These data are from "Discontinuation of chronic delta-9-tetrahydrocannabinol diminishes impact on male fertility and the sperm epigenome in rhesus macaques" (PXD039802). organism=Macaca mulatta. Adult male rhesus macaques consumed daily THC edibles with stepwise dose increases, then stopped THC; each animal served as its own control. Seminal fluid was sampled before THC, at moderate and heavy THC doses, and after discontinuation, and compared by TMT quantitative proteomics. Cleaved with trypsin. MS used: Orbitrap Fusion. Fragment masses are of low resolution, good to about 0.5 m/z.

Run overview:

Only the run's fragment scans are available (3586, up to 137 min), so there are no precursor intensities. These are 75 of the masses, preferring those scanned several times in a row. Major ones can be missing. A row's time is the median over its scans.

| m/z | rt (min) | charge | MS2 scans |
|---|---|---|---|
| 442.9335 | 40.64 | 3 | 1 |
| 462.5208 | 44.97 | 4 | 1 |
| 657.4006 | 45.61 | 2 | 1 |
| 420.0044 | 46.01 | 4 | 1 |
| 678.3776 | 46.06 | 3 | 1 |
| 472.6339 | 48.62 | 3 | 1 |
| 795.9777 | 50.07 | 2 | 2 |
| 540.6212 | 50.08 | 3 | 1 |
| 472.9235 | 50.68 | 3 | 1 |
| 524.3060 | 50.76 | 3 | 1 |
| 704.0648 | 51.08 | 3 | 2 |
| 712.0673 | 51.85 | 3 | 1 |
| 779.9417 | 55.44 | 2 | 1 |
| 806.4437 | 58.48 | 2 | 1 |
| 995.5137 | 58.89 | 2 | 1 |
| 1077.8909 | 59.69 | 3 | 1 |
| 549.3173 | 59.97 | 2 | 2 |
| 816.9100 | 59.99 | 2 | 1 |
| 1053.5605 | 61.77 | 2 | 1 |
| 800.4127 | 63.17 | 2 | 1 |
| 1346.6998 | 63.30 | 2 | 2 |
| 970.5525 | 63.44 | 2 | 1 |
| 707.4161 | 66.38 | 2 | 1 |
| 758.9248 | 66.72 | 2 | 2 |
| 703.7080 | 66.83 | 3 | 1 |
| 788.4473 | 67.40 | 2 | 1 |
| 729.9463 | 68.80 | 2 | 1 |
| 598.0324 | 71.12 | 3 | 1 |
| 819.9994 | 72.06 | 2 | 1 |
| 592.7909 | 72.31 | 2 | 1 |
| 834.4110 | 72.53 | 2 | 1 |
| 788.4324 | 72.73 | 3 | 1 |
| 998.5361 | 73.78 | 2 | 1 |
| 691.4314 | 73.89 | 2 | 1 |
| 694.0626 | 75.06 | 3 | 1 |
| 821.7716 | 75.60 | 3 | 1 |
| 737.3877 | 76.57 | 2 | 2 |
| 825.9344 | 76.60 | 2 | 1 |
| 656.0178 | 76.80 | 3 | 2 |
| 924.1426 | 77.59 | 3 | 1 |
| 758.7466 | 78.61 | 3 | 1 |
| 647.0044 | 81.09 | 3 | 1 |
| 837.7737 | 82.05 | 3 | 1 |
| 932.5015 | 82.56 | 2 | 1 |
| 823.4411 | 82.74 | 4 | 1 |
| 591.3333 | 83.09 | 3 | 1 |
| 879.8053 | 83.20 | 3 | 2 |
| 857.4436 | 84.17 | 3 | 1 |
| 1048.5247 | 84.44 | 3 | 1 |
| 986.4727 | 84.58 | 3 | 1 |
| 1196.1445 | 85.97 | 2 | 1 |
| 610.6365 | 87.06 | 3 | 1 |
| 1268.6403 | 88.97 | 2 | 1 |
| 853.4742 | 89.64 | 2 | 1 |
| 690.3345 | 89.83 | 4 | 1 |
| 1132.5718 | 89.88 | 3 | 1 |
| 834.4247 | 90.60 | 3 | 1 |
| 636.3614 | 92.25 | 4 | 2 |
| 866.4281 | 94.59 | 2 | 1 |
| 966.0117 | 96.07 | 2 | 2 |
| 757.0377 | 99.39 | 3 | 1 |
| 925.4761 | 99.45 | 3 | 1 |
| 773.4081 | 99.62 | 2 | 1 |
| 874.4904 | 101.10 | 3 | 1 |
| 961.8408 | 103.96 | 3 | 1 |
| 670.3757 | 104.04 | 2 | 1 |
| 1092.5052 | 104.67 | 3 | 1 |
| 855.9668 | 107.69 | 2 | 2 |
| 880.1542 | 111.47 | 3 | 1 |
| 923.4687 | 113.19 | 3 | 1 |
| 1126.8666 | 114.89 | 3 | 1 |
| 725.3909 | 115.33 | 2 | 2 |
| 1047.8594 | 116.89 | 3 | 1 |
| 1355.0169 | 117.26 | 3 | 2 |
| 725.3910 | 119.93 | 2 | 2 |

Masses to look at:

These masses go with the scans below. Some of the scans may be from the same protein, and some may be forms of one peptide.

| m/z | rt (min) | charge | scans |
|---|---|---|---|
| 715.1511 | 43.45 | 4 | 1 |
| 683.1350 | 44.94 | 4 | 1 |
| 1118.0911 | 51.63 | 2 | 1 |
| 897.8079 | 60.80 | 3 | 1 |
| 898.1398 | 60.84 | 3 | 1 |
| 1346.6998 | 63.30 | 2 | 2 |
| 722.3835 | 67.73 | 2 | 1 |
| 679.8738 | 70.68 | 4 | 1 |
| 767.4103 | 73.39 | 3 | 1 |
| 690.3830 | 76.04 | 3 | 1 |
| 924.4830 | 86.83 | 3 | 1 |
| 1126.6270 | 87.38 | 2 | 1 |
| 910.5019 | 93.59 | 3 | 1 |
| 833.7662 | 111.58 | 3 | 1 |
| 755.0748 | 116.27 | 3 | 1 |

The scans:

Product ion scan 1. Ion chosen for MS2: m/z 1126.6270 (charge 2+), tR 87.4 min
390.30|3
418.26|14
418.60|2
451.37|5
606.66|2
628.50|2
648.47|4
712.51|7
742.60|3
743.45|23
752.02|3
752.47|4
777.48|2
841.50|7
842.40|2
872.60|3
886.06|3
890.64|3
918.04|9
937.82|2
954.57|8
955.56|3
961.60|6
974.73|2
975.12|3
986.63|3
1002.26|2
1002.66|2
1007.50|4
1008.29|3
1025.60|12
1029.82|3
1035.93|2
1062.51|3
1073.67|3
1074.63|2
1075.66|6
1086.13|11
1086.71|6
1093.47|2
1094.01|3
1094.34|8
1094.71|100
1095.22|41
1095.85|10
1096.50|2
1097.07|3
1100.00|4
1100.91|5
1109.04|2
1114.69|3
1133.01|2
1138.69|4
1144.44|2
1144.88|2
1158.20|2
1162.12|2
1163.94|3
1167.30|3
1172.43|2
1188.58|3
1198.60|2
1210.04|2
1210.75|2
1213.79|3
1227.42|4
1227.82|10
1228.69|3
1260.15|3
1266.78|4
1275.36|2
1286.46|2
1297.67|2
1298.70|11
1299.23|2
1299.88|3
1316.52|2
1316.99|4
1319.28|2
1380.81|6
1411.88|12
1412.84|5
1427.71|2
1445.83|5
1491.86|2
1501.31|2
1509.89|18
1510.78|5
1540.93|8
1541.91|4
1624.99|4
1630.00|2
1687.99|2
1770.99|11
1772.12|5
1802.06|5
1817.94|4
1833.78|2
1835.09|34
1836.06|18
Possible peptides: {"[TMTpro]-LPIDENQLALEM[Oxidation]NK[TMTpro]": "very high, 99%"}
Protein: Neprilysin (MME, F7H3Y6)
Annotated peaks: {"1835.09": "y13", "743.45": "b4", "1836.06": "y13 13C", "1509.89": "y10", "418.26": "b1", "1025.60": "y6", "1411.88": "b10", "1298.70": "b9", "1227.82": "b8", "918.04": "y13^2", "1540.93": "b11", "954.57": "y5", "712.51": "y3", "841.50": "y4", "1380.81": "y9", "1086.71": "a7", "1802.06": "b13", "1510.78": "y10 13C", "451.37": "y1", "1412.84": "b10 13C", "1266.78": "y8", "1624.99": "y11", "1541.91": "b11 13C", "1138.69": "y7", "1228.69": "b8 13C", "390.30": "a1", "872.60": "b5", "1114.69": "b7", "986.63": "b6", "955.56": "y5 13C", "628.50": "b3", "842.40": "y4 13C", "1491.86": "y10-H2O", "1687.99": "b12", "1210.75": "b8-NH3"}

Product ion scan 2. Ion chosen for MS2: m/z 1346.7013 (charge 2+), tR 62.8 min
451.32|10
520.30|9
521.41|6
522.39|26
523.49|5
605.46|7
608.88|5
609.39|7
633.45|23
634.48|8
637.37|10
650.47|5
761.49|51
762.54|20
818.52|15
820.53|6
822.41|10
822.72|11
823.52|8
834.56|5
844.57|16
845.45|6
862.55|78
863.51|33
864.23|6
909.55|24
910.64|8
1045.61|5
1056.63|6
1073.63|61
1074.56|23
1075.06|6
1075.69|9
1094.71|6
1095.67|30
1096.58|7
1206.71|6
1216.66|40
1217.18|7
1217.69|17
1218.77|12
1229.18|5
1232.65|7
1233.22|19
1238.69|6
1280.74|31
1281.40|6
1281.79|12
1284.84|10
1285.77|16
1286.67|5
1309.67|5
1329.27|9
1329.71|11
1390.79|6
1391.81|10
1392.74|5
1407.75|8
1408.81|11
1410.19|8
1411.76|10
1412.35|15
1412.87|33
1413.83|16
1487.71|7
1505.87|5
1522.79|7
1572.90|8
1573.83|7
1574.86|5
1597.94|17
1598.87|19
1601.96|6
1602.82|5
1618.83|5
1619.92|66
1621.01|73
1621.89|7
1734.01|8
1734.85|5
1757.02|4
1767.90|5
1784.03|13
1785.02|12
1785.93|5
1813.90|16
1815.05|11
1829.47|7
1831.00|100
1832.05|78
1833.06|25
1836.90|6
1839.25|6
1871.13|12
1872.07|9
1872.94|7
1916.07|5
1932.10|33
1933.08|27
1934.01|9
Possible peptides: {"[TMTpro]-SQIQTPNPNQGQWSGQN[Deamidated]AK[TMTpro]": "high, 90%", "[TMTpro]-SQIQTPNPNQGQWSGQ[Deamidated]NAK[TMTpro]": "very low, 5%"}
The peaks do not settle the modification site.
Protein: Semenogelin-2 (SEMG2, Q95196)
Annotated peaks under the best match: {"1831.00": "y14", "1832.05": "y14 13C", "862.55": "b5", "1621.01": "y12 13C", "1619.92": "y12", "1073.63": "b7", "761.49": "b4", "863.51": "b5 13C", "1932.10": "y15", "1412.87": "b10", "1280.74": "y9", "1095.67": "y7", "1933.08": "y15 13C", "522.39": "y2", "909.55": "y6", "1074.56": "b7 13C", "633.45": "b3", "762.54": "b4 13C", "1598.87": "b12 13C", "1597.94": "b12", "844.57": "b5-H2O", "1413.83": "b10 13C", "1813.90": "y14-NH3", "1784.03": "b13", "1871.13": "b14", "1785.02": "b13 13C", "822.72": "y5", "1815.05": "y14-NH3 13C", "1408.81": "y10", "451.32": "y1", "1391.81": "y10-NH3", "637.37": "y3", "1284.84": "b9", "1872.07": "b14 13C", "520.30": "b2", "910.64": "y6 13C", "634.48": "b3 13C", "1734.01": "y13", "605.46": "a3", "1096.58": "y7 13C", "1522.79": "y11", "1056.63": "b7-NH3", "1601.96": "y12-H2O", "1390.79": "y10-H2O", "1206.71": "y8-NH3", "1734.85": "y13 13C", "1505.87": "y11-NH3", "1392.74": "y10-NH3 13C", "1045.61": "a7", "834.56": "a5", "523.49": "y2 13C"}

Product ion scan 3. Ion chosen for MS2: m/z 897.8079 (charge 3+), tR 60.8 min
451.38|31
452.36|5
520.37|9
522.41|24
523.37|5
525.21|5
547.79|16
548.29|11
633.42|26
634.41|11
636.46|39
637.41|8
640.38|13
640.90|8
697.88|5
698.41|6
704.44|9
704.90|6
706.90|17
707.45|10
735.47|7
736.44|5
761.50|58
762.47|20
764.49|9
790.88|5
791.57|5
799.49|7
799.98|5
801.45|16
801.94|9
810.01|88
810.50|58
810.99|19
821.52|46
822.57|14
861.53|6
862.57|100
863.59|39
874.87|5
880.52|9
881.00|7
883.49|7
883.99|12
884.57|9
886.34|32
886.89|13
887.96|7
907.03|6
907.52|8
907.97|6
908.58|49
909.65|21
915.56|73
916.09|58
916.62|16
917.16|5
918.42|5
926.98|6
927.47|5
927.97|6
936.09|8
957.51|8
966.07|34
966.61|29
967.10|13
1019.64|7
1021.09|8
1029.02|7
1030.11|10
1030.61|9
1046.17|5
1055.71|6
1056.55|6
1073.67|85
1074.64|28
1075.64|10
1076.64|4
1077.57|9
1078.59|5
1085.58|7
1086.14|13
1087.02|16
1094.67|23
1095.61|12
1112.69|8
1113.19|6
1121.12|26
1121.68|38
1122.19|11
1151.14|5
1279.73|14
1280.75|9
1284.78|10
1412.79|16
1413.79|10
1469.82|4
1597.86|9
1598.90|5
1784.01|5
Compared with scan 2, the neutral mass is about 0.99 Da lighter. Recurring here: scan 2's b5, b7, b9, b10, b12, b13, y1 and y2.
Possible peptides: {"[TMTpro]-SQIQTPNPNQGQWSGQNAK[TMTpro]": "very high, 99%"}
Protein: Semenogelin-2 (SEMG2, Q95196)
Annotated peaks: {"862.57": "b5", "810.01": "y12^2", "1073.67": "b7", "915.56": "y14^2", "761.50": "b4 or y11^2", "908.58": "y6", "821.52": "y5", "636.46": "y3", "863.59": "b5 13C", "966.07": "y15^2", "451.38": "y1", "1074.64": "b7 13C", "633.42": "b3", "1121.12": "b18^2", "522.41": "y2", "1094.67": "y7", "909.65": "y6 13C", "706.90": "b10^2", "1412.79": "b10", "547.79": "y7^2", "1087.02": "y17^2", "1279.73": "y9", "822.57": "y5 13C", "640.38": "y9^2", "1095.61": "y7 13C", "634.41": "b3 13C", "1284.78": "b9", "1030.11": "y16^2", "1413.79": "b10 13C", "1597.86": "b12", "1280.75": "y9 13C", "1077.57": "y7-NH3 or y17-H2O^2", "764.49": "y4", "520.37": "b2", "704.44": "y10^2", "637.41": "y3 13C", "936.09": "b14^2", "1021.09": "y16-H2O^2", "1085.58": "b17^2", "883.49": "b13-H2O^2", "799.49": "b12^2", "735.47": "b11^2", "1019.64": "b16-H2O^2", "1055.71": "b7-H2O", "926.98": "b14-H2O^2", "452.36": "y1 13C", "523.37": "y2 13C", "697.88": "b10-H2O^2", "1784.01": "b13", "1598.90": "b12 13C", "1469.82": "b11"}

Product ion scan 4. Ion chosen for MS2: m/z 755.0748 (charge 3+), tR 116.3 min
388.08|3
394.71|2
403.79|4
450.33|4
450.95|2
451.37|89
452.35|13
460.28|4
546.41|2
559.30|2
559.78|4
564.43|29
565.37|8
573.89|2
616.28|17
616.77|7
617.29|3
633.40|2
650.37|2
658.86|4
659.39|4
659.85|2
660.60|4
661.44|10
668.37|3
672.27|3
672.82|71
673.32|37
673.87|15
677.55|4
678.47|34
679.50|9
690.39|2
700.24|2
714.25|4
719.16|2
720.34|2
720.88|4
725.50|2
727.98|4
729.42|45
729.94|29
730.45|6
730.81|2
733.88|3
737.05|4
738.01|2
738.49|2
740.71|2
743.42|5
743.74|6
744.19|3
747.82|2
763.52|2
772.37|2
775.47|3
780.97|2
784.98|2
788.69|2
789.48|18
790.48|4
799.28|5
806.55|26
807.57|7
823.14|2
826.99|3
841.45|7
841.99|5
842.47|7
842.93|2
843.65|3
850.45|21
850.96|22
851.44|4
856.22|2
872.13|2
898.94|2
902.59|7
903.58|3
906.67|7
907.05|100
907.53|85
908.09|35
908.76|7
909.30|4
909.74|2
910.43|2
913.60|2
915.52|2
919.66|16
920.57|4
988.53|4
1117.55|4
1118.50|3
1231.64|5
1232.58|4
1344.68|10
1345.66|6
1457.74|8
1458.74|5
Possible peptides: {"[TMTpro]-EDEYFENIIQNLK[TMTpro]": "very high, 99%"}
Protein: Neprilysin (MME, F7H3Y6)
Annotated peaks: {"907.05": "b12^2", "451.37": "y1", "672.82": "b8^2", "729.42": "b9^2", "678.47": "y3", "564.43": "y2", "806.55": "y4", "850.45": "b11^2", "789.48": "y4-NH3", "616.28": "b7^2", "919.66": "y5", "452.35": "y1 13C", "661.44": "y3-NH3", "1344.68": "b8", "679.50": "y3 13C", "1457.74": "b9", "565.37": "y2 13C", "807.57": "y4 13C", "902.59": "y5-NH3", "841.45": "b4", "1345.66": "b8 13C", "1231.64": "b7", "1458.74": "b9 13C", "920.57": "y5 13C", "988.53": "b5", "1232.58": "b7 13C", "1117.55": "b6", "790.48": "y4-NH3 13C", "1118.50": "b6 13C", "903.58": "y5-NH3 13C", "573.89": "y7^2", "650.37": "a3", "559.30": "b6^2"}

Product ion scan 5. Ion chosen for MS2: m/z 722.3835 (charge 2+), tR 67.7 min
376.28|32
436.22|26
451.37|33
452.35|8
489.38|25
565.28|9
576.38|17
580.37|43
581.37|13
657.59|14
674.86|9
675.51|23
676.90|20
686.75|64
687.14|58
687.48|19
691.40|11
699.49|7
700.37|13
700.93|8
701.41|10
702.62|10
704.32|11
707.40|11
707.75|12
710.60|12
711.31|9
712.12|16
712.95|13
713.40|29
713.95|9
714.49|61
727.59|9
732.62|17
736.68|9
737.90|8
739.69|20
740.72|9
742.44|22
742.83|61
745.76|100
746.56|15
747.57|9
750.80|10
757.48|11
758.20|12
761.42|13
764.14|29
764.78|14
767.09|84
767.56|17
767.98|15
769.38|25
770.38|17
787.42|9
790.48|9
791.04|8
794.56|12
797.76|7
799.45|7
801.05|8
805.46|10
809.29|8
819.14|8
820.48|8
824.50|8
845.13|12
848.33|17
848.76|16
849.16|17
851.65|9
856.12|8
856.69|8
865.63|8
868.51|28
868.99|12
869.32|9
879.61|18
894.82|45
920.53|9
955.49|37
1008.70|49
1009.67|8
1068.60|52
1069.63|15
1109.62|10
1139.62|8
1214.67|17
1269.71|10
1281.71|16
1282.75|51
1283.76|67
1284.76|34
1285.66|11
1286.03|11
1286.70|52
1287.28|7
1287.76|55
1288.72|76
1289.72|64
Possible peptides: {"[TMTpro]-ALSVGFETC[Carbamidomethyl]R": "very high, 99%"}
Protein: CD44 antigen (CD44, F6ZDZ8)
Annotated peaks: {"1068.60": "y9", "1008.70": "b7", "955.49": "y8", "376.28": "b1", "713.40": "p-H2O^2", "868.51": "y7", "436.22": "y3", "769.38": "y6", "489.38": "b2", "675.51": "b4", "879.61": "b6", "576.38": "b3", "1069.63": "y9 13C", "1269.71": "b9", "1109.62": "b8", "565.28": "y4", "1009.67": "b7 13C"}

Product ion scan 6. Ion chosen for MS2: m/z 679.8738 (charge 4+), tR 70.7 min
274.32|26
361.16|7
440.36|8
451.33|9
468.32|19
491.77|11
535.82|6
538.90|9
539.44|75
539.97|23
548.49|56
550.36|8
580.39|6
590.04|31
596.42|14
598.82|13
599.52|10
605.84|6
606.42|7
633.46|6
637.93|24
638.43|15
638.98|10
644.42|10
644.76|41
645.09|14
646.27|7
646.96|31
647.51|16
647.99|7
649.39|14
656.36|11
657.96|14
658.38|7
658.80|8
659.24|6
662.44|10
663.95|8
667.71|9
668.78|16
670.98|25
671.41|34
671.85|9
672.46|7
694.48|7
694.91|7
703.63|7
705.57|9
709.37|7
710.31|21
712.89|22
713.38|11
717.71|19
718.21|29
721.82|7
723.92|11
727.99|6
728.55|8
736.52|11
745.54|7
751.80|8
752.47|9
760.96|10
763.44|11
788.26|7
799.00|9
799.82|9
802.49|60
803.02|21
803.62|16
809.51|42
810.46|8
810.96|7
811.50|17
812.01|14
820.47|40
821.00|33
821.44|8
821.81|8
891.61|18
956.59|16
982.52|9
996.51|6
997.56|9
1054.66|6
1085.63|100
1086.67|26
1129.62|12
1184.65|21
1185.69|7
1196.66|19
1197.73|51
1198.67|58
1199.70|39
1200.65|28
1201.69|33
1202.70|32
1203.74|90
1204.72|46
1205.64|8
Possible peptides: {"[TMTpro]-SESQMDITDINTPK[TMTpro]PK[TMTpro]": "high, 90%"}
Protein: Neprilysin (MME, F7H3Y6)
Annotated peaks: {"539.44": "y4^2", "548.49": "y2", "820.47": "b12^2", "646.96": "y6^2", "590.04": "y5^2 or b8-H2O^2", "712.89": "b10^2", "1196.66": "b8", "811.50": "y9^2 or b12-H2O^2", "598.82": "b8^2", "736.52": "b4", "656.36": "b9^2", "760.96": "y8^2 or b11-H2O^2", "982.52": "b6", "451.33": "y1", "580.39": "a3"}

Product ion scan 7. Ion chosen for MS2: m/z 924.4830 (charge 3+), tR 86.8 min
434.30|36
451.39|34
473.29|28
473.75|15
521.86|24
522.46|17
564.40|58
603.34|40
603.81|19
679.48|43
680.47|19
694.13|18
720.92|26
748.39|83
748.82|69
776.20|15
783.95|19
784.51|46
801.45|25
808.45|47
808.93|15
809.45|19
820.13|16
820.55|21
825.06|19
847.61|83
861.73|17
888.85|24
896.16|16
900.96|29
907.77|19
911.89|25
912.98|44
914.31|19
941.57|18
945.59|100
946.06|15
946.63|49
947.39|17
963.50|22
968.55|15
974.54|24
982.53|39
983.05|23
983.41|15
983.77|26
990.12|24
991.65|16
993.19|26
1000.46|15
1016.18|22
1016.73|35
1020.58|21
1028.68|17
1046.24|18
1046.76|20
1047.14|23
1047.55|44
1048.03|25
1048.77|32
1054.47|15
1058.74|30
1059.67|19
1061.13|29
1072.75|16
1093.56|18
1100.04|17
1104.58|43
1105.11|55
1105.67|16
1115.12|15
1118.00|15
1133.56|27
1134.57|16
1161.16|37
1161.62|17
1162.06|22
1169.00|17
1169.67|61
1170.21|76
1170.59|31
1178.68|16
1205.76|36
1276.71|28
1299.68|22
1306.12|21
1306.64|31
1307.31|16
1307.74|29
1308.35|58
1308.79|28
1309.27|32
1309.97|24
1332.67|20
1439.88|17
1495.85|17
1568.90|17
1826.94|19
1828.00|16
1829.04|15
Possible peptides: {"[TMTpro]-EPNQSC[Carbamidomethyl]IAQYAFIHEDLK[TMTpro]": "very high, 99%"}
Protein: Inactive ribonuclease-like protein 10 (RNASE10, F6T0X8)
Annotated peaks: {"945.59": "y5", "748.39": "b10^2", "1169.67": "y17^2", "564.40": "y2", "808.45": "y4", "784.51": "y10^2", "1104.58": "b16^2", "679.48": "y3", "982.53": "b14^2", "1161.16": "b17^2", "434.30": "b1", "1205.76": "y7", "451.39": "y1", "1058.74": "y6", "473.29": "y5^2", "1276.71": "y8", "1133.56": "b7", "1047.14": "b15^2", "1020.58": "b6", "1332.67": "b9", "783.95": "b11^2", "680.47": "y3 13C", "1059.67": "y6 13C", "1826.94": "b13", "914.31": "b13^2", "1495.85": "b10", "1439.88": "y9", "1134.57": "b7 13C", "820.13": "y11^2", "1828.00": "b13 13C"}

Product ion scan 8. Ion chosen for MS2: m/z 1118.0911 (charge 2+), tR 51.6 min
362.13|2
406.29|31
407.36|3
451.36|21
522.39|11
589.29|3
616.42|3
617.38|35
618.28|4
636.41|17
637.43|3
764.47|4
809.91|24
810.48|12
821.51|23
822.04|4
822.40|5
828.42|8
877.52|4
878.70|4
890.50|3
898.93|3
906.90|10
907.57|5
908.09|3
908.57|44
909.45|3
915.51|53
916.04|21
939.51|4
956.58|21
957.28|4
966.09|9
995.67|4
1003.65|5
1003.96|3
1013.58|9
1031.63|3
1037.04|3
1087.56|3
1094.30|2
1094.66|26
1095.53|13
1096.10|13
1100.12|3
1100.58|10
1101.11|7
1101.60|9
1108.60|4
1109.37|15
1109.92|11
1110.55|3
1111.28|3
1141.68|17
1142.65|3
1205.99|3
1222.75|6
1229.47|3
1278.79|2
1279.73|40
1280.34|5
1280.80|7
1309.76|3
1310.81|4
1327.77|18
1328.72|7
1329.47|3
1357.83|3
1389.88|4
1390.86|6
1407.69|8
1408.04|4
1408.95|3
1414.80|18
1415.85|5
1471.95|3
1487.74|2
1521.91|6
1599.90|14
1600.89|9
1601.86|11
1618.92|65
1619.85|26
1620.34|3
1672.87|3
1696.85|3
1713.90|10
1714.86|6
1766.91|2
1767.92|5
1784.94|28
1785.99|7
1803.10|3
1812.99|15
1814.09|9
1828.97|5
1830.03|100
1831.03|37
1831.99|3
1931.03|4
Relative to scan 3, this peptide measures about 456.23 Da lighter. The peaks in common include that scan's y3, y4, y5, y6, y7, y9, y12^2 and y14^2. Moved by the same mass: that scan's b5 to 406.29 (b1 here), b7 to 617.38 (b3 here), b9 to 828.42 (b5 here), b10 to 956.58 (b6 here), b11 to 1013.58 (b7 here).
Possible peptides: {"[TMTpro]-TPNPNQGQWSGQNAK[TMTpro]": "very high, 99%"}
Protein: Semenogelin-2 (SEMG2, Q95196)
Annotated peaks: {"1830.03": "y14", "1618.92": "y12", "915.51": "y14^2", "908.57": "y6", "1279.73": "y9", "1831.03": "y14 13C", "617.38": "b3", "406.29": "b1", "1784.94": "b14", "1094.66": "y7", "1619.85": "y12 13C", "809.91": "y12^2", "821.51": "y5", "956.58": "b6", "451.36": "y1", "1327.77": "b9", "1414.80": "b10", "636.41": "y3", "1141.68": "b8", "1109.37": "p-H2O^2", "1812.99": "y14-NH3", "1599.90": "b12", "1095.53": "y7 13C", "810.48": "b5-H2O", "1601.86": "y12-NH3", "522.39": "y2", "1109.92": "p-NH3^2", "1713.90": "b13", "1814.09": "y14-NH3 13C", "1013.58": "b7", "1407.69": "y10", "828.42": "b5", "1328.72": "b9 13C", "1785.99": "b14 13C", "1521.91": "y11", "1222.75": "y8", "1390.86": "y10-NH3", "1767.92": "b14-NH3", "1415.85": "b10 13C", "1389.88": "y10-H2O", "764.47": "y4", "1310.81": "b9-NH3", "618.28": "b3 13C", "995.67": "b7-H2O", "939.51": "b6-NH3", "637.43": "y3 13C", "1142.65": "b8 13C", "407.36": "b1 13C", "1309.76": "b9-H2O", "890.50": "y6-H2O", "909.45": "y6 13C", "1696.85": "b13-NH3", "1766.91": "b14-H2O"}

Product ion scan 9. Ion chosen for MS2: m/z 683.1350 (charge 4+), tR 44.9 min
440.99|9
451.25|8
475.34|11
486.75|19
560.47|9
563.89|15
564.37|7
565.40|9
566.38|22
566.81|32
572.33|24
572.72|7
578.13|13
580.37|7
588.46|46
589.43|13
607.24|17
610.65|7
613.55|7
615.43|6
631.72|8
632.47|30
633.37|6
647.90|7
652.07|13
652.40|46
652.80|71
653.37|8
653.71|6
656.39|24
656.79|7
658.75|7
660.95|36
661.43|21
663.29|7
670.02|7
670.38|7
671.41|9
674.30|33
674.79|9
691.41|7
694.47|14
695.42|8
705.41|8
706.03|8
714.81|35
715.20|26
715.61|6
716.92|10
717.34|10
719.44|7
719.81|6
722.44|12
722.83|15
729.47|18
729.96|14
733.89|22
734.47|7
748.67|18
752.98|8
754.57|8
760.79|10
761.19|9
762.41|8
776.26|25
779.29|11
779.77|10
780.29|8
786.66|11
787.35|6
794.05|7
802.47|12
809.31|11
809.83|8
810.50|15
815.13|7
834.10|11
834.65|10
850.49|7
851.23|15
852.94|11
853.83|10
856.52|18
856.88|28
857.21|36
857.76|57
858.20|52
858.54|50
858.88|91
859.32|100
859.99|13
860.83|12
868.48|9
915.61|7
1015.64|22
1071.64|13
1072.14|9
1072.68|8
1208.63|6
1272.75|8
Possible peptides: {"[TMTpro]-VAIPSQDQEHGHK[TMTpro]ENK[TMTpro]": "very high, 99%"}
Protein: Semenogelin-2 (SEMG2, Q95196)
Annotated peaks: {"857.76": "y9^2", "588.46": "b3", "660.95": "y6^2", "714.81": "y13^3", "572.33": "b8^2 or y9^3", "733.89": "b11^2", "1015.64": "b7", "694.47": "y3", "1071.64": "y13^2", "589.43": "b3 13C", "802.47": "b12^2", "475.34": "b2", "560.47": "a3", "565.40": "y2", "754.57": "b5-H2O or b15-H2O^3", "451.25": "y1", "705.41": "b10^2", "1272.75": "b9", "695.42": "y3 13C", "915.61": "y10^2"}

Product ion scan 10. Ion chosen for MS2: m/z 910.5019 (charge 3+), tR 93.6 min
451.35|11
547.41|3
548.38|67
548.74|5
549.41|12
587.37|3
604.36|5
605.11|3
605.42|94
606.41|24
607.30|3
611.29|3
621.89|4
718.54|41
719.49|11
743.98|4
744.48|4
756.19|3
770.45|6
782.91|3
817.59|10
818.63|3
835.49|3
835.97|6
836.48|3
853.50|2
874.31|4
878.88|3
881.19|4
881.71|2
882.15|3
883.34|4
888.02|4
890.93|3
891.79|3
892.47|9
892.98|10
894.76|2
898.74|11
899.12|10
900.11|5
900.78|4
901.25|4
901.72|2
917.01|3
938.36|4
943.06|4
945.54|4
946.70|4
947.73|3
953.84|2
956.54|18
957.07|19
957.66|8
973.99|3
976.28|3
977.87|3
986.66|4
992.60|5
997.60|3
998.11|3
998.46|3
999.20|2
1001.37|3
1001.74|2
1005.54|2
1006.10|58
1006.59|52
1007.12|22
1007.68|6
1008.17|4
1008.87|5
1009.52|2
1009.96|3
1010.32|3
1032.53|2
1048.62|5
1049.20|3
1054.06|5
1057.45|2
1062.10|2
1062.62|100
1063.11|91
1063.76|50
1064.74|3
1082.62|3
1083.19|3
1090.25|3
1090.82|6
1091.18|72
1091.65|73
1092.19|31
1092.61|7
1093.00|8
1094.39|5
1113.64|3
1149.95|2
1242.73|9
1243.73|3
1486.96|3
Possible peptides: {"[TMTpro]-VHVSEEGAEPEAMLQVLGPK[TMTpro] with an M+1 precursor": "high, 90%"}
Protein: Gelsolin (GSN, F7HP21)
Annotated peaks: {"1062.62": "b17^2", "605.42": "y3", "1091.18": "b18^2", "548.38": "y2", "1006.10": "b16^2", "718.54": "y4", "606.41": "y3 13C", "956.54": "b15^2", "719.49": "y4 13C", "451.35": "y1", "817.59": "y5", "892.47": "b14^2", "1242.73": "b9", "945.54": "y6", "743.98": "y11^2", "587.37": "y3-H2O", "818.63": "y5 13C", "1113.64": "b8", "1486.96": "y11"}

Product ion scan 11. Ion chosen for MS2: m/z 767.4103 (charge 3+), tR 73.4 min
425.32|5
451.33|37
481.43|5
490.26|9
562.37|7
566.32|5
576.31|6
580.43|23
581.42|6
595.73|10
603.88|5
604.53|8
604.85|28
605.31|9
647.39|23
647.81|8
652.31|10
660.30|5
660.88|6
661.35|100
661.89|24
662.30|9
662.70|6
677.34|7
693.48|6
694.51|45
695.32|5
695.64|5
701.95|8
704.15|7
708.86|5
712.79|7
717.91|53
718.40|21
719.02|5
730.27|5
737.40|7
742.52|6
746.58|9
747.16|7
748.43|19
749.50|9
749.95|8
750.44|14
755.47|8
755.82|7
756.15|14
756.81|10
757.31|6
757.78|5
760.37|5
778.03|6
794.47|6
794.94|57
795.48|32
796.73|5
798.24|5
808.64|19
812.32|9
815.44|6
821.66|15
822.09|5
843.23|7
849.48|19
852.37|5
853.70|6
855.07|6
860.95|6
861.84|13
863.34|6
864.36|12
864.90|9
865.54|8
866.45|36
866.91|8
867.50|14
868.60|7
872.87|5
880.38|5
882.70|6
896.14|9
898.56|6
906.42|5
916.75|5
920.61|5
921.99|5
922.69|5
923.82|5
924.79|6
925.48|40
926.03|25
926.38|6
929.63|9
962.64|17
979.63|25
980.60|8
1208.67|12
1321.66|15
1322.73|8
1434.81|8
Possible peptides: {"[TMTpro]-RLNEGSSAMANGVEEK[TMTpro]": "high, 90%"}
Annotated peaks: {"661.35": "b10^2", "717.91": "b11^2", "925.48": "b15^2", "451.33": "y1", "979.63": "y6", "580.43": "y2", "808.64": "y4", "962.64": "y6-NH3", "1321.66": "b10", "864.36": "y14^2", "490.26": "y6^2", "980.60": "y6 13C", "1322.73": "b10 13C", "562.37": "y2-H2O", "581.42": "y2 13C", "860.95": "b14^2", "742.52": "y12^2", "920.61": "y15^2"}

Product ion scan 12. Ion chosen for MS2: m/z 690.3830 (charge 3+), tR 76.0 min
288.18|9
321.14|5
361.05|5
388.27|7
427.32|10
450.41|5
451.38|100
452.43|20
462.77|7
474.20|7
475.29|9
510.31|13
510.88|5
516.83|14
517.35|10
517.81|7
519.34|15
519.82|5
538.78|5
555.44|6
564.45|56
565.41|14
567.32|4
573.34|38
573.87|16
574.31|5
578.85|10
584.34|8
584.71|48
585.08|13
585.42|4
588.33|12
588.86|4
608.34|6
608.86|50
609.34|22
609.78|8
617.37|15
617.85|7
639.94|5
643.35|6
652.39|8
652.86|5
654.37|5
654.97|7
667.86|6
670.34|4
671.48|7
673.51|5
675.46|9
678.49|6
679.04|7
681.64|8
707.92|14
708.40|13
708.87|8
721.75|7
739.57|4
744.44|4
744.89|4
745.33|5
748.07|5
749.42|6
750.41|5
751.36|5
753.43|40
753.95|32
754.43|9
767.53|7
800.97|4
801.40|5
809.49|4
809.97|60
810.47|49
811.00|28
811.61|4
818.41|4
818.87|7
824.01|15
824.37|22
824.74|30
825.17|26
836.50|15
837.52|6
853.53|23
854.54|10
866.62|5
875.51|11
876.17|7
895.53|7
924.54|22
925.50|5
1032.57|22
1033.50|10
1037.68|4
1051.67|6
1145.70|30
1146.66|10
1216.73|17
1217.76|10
Possible peptides: {"[TMTpro]-AVC[Carbamidomethyl]NSPVIAC[Carbamidomethyl]ELK[TMTpro]": "very high, 99%"}
Protein: Inactive ribonuclease-like protein 10 (RNASE10, F6T0X8)
Annotated peaks: {"451.38": "y1", "809.97": "b12^2", "564.45": "y2", "608.86": "b9^2", "753.43": "b11^2", "573.34": "b8^2", "1145.70": "b8", "853.53": "y4", "924.54": "y5", "1032.57": "b7", "452.43": "y1 13C", "1216.73": "b9", "836.50": "b5", "519.34": "y6^2", "617.37": "y8^2 or b3-H2O", "565.41": "y2 13C", "516.83": "b7^2", "510.31": "y6-H2O^2", "1217.76": "b9 13C", "1146.66": "b8 13C", "854.54": "y4 13C", "427.32": "y4^2", "1033.50": "b7 13C", "475.29": "b2", "675.46": "y3-H2O", "749.42": "b4", "837.52": "b5 13C", "925.50": "y5 13C", "1037.68": "y6"}

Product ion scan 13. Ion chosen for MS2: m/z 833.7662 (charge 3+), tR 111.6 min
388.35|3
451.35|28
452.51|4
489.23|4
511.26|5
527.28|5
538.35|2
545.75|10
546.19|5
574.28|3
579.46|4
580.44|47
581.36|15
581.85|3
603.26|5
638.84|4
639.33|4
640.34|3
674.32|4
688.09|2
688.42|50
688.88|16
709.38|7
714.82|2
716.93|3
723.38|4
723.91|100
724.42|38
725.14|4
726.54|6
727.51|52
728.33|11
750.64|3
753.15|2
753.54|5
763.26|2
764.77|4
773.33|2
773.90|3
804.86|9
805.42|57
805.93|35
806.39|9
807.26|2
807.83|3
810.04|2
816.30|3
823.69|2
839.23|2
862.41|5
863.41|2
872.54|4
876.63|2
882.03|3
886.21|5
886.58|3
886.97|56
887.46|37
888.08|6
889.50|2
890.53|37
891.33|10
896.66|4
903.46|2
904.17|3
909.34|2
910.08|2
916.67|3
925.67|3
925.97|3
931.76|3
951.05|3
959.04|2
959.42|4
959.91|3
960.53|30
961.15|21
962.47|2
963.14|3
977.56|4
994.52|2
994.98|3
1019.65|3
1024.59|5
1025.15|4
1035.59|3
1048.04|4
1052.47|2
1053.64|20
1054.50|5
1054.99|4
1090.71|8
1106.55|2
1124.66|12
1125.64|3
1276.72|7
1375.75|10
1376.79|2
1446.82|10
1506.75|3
Possible peptides: {"[TMTpro]-TQNDVDIADVAYYFEK[TMTpro]": "very high, 99%"}
Protein: Epithelial cell adhesion molecule (TACSTD1, Q1WER1)
Annotated peaks: {"723.91": "b11^2", "805.42": "b12^2", "886.97": "b13^2", "727.51": "y3", "688.42": "b10^2", "580.44": "y2", "890.53": "y4", "960.53": "b14^2", "451.35": "y1", "1053.64": "y5", "1124.66": "y6", "728.33": "y3 13C", "1446.82": "b11", "1375.75": "b10", "1090.71": "b7", "1276.72": "b9", "1054.50": "y5 13C", "638.84": "b9^2", "977.56": "b6", "872.54": "y4-H2O", "452.51": "y1 13C", "1035.59": "y5-H2O", "1125.64": "y6 13C", "1376.79": "b10 13C"}

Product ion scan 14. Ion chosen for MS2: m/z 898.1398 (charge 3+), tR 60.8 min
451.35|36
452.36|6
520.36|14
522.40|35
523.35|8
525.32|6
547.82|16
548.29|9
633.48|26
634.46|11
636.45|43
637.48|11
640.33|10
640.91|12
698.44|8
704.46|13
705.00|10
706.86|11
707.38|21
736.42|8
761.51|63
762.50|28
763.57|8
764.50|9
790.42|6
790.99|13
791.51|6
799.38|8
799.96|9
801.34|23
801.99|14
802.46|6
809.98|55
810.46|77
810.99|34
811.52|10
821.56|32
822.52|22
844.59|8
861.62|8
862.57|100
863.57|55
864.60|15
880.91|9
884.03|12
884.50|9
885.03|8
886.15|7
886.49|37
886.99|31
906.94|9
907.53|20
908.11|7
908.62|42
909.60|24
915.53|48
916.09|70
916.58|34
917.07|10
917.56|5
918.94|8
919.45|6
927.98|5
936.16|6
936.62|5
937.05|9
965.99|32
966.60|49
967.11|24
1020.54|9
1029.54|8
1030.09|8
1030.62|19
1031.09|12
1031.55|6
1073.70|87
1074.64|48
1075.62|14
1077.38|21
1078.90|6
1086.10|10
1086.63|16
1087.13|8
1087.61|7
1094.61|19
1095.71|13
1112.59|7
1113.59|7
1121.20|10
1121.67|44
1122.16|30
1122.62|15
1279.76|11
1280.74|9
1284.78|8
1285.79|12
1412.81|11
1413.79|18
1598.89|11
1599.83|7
Possible peptides: {"[TMTpro]-SQIQTPN[Deamidated]PNQGQWSGQNAK[TMTpro]": "very low, 35%", "[TMTpro]-SQIQTPNPN[Deamidated]QGQWSGQNAK[TMTpro]": "very low, 30%", "[TMTpro]-SQIQ[Deamidated]TPNPNQGQWSGQNAK[TMTpro]": "very low, 15%", "[TMTpro]-SQIQTPNPNQ[Deamidated]GQWSGQNAK[TMTpro]": "very low, 5%", "something unlisted": "very low, 15%"}
The peaks do not settle the modification site.
Protein: Semenogelin-2 (SEMG2, Q95196)
Annotated peaks under the best match: {"862.57": "b5", "916.09": "y14^2", "761.51": "b4 or y11^2", "863.57": "b5 13C", "809.98": "y12^2", "966.60": "y15^2", "1121.67": "b18^2", "636.45": "y3", "908.62": "y6", "451.35": "y1", "522.40": "y2", "821.56": "y5", "633.48": "b3", "909.60": "y6 13C", "822.52": "y5 13C", "707.38": "b10^2", "1094.61": "y7", "1030.62": "y16^2", "1413.79": "b10", "547.82": "y7^2", "520.36": "b2", "1095.71": "y7 13C", "790.99": "b12-H2O^2", "704.46": "y10^2", "884.03": "b13-H2O^2", "1285.79": "b9", "1279.76": "y9", "1598.89": "b12", "637.48": "y3 13C", "634.46": "b3 13C", "640.33": "y9^2", "1086.10": "b17^2", "1280.74": "y9 13C", "764.50": "y4", "799.96": "b12^2", "844.59": "b5-H2O", "523.35": "y2 13C", "698.44": "b10-H2O^2", "1599.83": "b12 13C", "1112.59": "b18-H2O^2", "452.36": "y1 13C", "936.62": "b14^2"}

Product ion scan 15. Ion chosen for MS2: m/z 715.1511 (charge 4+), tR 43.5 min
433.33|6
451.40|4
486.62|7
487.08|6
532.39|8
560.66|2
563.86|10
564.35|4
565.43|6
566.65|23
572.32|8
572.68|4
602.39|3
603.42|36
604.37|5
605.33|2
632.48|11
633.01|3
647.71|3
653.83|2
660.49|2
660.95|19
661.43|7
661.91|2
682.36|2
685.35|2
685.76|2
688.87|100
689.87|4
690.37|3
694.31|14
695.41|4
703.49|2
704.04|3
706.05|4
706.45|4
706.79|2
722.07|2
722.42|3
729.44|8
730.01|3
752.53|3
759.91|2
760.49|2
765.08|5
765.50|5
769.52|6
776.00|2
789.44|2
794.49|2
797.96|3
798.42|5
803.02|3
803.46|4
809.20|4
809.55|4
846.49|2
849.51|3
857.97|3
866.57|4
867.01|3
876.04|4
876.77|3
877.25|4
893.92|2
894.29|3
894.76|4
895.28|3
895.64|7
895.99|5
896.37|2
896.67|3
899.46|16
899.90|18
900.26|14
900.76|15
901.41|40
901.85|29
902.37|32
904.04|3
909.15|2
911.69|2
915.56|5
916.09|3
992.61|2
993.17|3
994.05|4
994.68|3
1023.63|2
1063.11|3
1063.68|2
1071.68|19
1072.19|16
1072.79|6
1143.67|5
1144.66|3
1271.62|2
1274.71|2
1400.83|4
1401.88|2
Relative to scan 9, the neutral mass is about 128.06 Da heavier. Shared peaks include that scan's y1, y2, y3, y6^2 and y13^2. Shifted by that mass: that scan's b2 to 603.42 (b3 here), b7 to 1143.67 (b8 here), b9 to 1400.83 (b10 here).
Possible peptides: {"[TMTpro]-QVAIPSQDQEHGHK[TMTpro]ENK[TMTpro]": "very high, 99%"}
Protein: Semenogelin-2 (SEMG2, Q95196)
Annotated peaks: {"603.42": "b3", "660.95": "y6^2", "1071.68": "y13^2", "694.31": "y3", "632.48": "y5^2", "532.39": "b2", "565.43": "y2", "1143.67": "b8", "604.37": "b3 13C", "451.40": "y1", "1400.83": "b10", "695.41": "y3 13C", "1144.66": "b8 13C", "1271.62": "b9", "1401.88": "b10 13C"}

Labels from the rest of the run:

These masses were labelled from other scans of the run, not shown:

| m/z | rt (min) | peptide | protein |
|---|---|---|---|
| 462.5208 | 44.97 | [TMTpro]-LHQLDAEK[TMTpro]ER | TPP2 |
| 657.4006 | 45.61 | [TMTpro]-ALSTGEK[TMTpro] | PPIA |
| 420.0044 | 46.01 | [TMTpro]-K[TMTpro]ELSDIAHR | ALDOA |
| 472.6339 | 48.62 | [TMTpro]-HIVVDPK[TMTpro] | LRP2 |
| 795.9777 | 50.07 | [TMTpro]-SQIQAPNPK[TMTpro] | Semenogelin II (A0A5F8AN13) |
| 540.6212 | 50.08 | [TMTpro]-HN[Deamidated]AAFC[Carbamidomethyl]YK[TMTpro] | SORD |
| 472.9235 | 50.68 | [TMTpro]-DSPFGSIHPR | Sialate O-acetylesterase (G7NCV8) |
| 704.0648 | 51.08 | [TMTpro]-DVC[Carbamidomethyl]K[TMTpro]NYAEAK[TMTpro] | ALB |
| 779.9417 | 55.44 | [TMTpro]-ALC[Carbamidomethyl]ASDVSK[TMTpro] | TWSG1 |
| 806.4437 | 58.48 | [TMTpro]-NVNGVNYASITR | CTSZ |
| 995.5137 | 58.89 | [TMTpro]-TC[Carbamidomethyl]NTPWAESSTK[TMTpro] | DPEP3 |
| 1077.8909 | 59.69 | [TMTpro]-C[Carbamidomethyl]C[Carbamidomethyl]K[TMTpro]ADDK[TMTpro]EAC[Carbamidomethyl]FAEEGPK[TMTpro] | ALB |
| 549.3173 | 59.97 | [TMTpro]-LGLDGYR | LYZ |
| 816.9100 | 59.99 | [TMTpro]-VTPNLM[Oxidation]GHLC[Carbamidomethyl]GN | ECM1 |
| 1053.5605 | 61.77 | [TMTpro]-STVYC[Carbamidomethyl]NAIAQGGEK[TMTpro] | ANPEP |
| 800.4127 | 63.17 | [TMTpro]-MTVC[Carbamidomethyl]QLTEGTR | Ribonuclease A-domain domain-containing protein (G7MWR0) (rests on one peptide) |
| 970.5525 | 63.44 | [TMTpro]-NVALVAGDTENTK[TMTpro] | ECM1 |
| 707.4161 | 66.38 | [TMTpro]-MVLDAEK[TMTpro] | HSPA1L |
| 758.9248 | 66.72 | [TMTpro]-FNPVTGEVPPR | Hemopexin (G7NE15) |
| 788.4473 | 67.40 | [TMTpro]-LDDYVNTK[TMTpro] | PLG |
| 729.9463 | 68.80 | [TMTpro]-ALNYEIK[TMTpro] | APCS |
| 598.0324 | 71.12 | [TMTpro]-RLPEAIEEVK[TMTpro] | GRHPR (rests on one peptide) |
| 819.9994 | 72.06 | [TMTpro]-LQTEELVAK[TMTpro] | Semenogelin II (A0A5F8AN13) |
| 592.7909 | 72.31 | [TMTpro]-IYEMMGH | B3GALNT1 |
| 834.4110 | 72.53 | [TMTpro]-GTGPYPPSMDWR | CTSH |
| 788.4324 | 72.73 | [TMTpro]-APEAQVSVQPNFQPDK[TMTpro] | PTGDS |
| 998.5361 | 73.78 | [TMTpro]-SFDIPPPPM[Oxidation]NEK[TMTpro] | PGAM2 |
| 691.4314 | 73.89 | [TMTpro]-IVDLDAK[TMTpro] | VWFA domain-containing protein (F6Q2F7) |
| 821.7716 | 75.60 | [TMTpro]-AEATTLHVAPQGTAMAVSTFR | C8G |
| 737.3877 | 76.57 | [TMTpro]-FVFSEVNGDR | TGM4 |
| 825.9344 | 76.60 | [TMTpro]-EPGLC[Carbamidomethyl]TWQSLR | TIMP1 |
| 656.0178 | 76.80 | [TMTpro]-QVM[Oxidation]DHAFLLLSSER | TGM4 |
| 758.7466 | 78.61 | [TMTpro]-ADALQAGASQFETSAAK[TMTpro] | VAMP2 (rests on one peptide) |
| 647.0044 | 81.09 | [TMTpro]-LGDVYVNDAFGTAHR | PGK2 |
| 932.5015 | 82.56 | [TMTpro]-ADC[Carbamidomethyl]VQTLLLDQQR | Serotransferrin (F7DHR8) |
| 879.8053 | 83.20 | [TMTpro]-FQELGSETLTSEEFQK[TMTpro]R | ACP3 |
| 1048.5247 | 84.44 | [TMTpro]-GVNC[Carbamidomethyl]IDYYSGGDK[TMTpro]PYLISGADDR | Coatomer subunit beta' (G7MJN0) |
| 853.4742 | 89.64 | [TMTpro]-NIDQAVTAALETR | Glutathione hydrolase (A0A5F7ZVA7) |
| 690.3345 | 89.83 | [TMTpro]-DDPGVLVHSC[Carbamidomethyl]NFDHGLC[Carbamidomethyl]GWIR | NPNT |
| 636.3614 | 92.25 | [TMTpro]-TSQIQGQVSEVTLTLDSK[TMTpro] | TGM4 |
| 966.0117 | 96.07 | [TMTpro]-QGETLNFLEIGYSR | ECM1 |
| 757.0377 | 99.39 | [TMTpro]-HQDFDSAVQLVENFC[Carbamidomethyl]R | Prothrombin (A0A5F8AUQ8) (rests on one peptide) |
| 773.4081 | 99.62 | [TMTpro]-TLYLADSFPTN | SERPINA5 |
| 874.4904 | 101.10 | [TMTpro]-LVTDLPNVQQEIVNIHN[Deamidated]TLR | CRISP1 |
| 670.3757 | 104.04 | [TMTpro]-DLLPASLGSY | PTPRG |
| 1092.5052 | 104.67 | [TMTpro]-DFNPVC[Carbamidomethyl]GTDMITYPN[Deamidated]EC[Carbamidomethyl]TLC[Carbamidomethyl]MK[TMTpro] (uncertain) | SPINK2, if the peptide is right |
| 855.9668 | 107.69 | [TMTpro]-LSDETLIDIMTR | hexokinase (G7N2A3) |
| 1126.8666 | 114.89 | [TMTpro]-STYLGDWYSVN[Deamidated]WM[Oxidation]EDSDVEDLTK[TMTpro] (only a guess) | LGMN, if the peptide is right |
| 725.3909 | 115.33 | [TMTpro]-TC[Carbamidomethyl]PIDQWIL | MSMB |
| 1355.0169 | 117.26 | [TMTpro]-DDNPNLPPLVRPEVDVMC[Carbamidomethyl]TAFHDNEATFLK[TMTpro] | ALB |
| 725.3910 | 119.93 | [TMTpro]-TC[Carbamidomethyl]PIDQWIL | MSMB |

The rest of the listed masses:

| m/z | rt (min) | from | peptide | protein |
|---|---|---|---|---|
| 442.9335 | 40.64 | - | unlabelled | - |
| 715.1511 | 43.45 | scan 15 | [TMTpro]-QVAIPSQDQEHGHK[TMTpro]ENK[TMTpro] | SEMG2 |
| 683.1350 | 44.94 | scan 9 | [TMTpro]-VAIPSQDQEHGHK[TMTpro]ENK[TMTpro] | SEMG2 |
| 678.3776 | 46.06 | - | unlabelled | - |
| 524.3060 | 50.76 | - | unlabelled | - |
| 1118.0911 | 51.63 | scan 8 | [TMTpro]-TPNPNQGQWSGQNAK[TMTpro] | SEMG2 |
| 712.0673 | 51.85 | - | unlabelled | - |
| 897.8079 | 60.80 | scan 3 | [TMTpro]-SQIQTPNPNQGQWSGQNAK[TMTpro] | SEMG2 |
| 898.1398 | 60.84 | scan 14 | [TMTpro]-SQIQTPN[Deamidated]PNQGQWSGQNAK[TMTpro] (site uncertain) | SEMG2 |
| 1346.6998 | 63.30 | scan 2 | [TMTpro]-SQIQTPNPNQGQWSGQN[Deamidated]AK[TMTpro] (site uncertain) | SEMG2 |
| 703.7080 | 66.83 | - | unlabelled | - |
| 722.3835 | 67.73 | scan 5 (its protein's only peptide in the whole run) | [TMTpro]-ALSVGFETC[Carbamidomethyl]R | CD44 (rests on one peptide) |
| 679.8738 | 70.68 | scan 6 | [TMTpro]-SESQMDITDINTPK[TMTpro]PK[TMTpro] | MME |
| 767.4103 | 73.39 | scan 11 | [TMTpro]-RLNEGSSAMANGVEEK[TMTpro] | - |
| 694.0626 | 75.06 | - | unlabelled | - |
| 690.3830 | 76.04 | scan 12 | [TMTpro]-AVC[Carbamidomethyl]NSPVIAC[Carbamidomethyl]ELK[TMTpro] | RNASE10 |
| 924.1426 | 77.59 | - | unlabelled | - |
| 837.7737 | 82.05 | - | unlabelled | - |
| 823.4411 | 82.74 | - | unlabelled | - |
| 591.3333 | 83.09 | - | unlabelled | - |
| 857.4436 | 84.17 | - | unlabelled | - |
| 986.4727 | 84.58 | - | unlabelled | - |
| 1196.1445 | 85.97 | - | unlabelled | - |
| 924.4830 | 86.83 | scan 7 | [TMTpro]-EPNQSC[Carbamidomethyl]IAQYAFIHEDLK[TMTpro] | RNASE10 |
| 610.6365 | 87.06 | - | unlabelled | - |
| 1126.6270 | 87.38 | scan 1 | [TMTpro]-LPIDENQLALEM[Oxidation]NK[TMTpro] | MME |
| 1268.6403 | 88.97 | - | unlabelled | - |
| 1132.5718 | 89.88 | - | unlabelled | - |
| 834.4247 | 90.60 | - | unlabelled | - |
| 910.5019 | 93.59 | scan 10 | [TMTpro]-VHVSEEGAEPEAMLQVLGPK[TMTpro] with an M+1 precursor | GSN |
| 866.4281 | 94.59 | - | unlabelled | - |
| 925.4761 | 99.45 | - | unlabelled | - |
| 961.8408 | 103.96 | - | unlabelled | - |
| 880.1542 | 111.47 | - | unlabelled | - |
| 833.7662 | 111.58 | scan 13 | [TMTpro]-TQNDVDIADVAYYFEK[TMTpro] | TACSTD1 |
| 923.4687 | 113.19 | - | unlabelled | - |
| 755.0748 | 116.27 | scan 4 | [TMTpro]-EDEYFENIIQNLK[TMTpro] | MME |
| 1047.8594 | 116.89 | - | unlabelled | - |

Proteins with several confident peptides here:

- Scans 1, 4 and 6: 3 peptides of Neprilysin (MME, F7H3Y6). These scans cover residues 4-19, 262-275 and 504-516 of its 750 residues.
- Scans 2, 3, 8, 9, 14 and 15: 4 peptides of Semenogelin-2 (SEMG2, Q95196). These scans cover residues 513-529 and 630-648 of its 706 residues.
- Scans 7 and 12: 2 peptides of Inactive ribonuclease-like protein 10 (RNASE10, F6T0X8). These scans cover residues 184-201 and 205-217 of its 270 residues.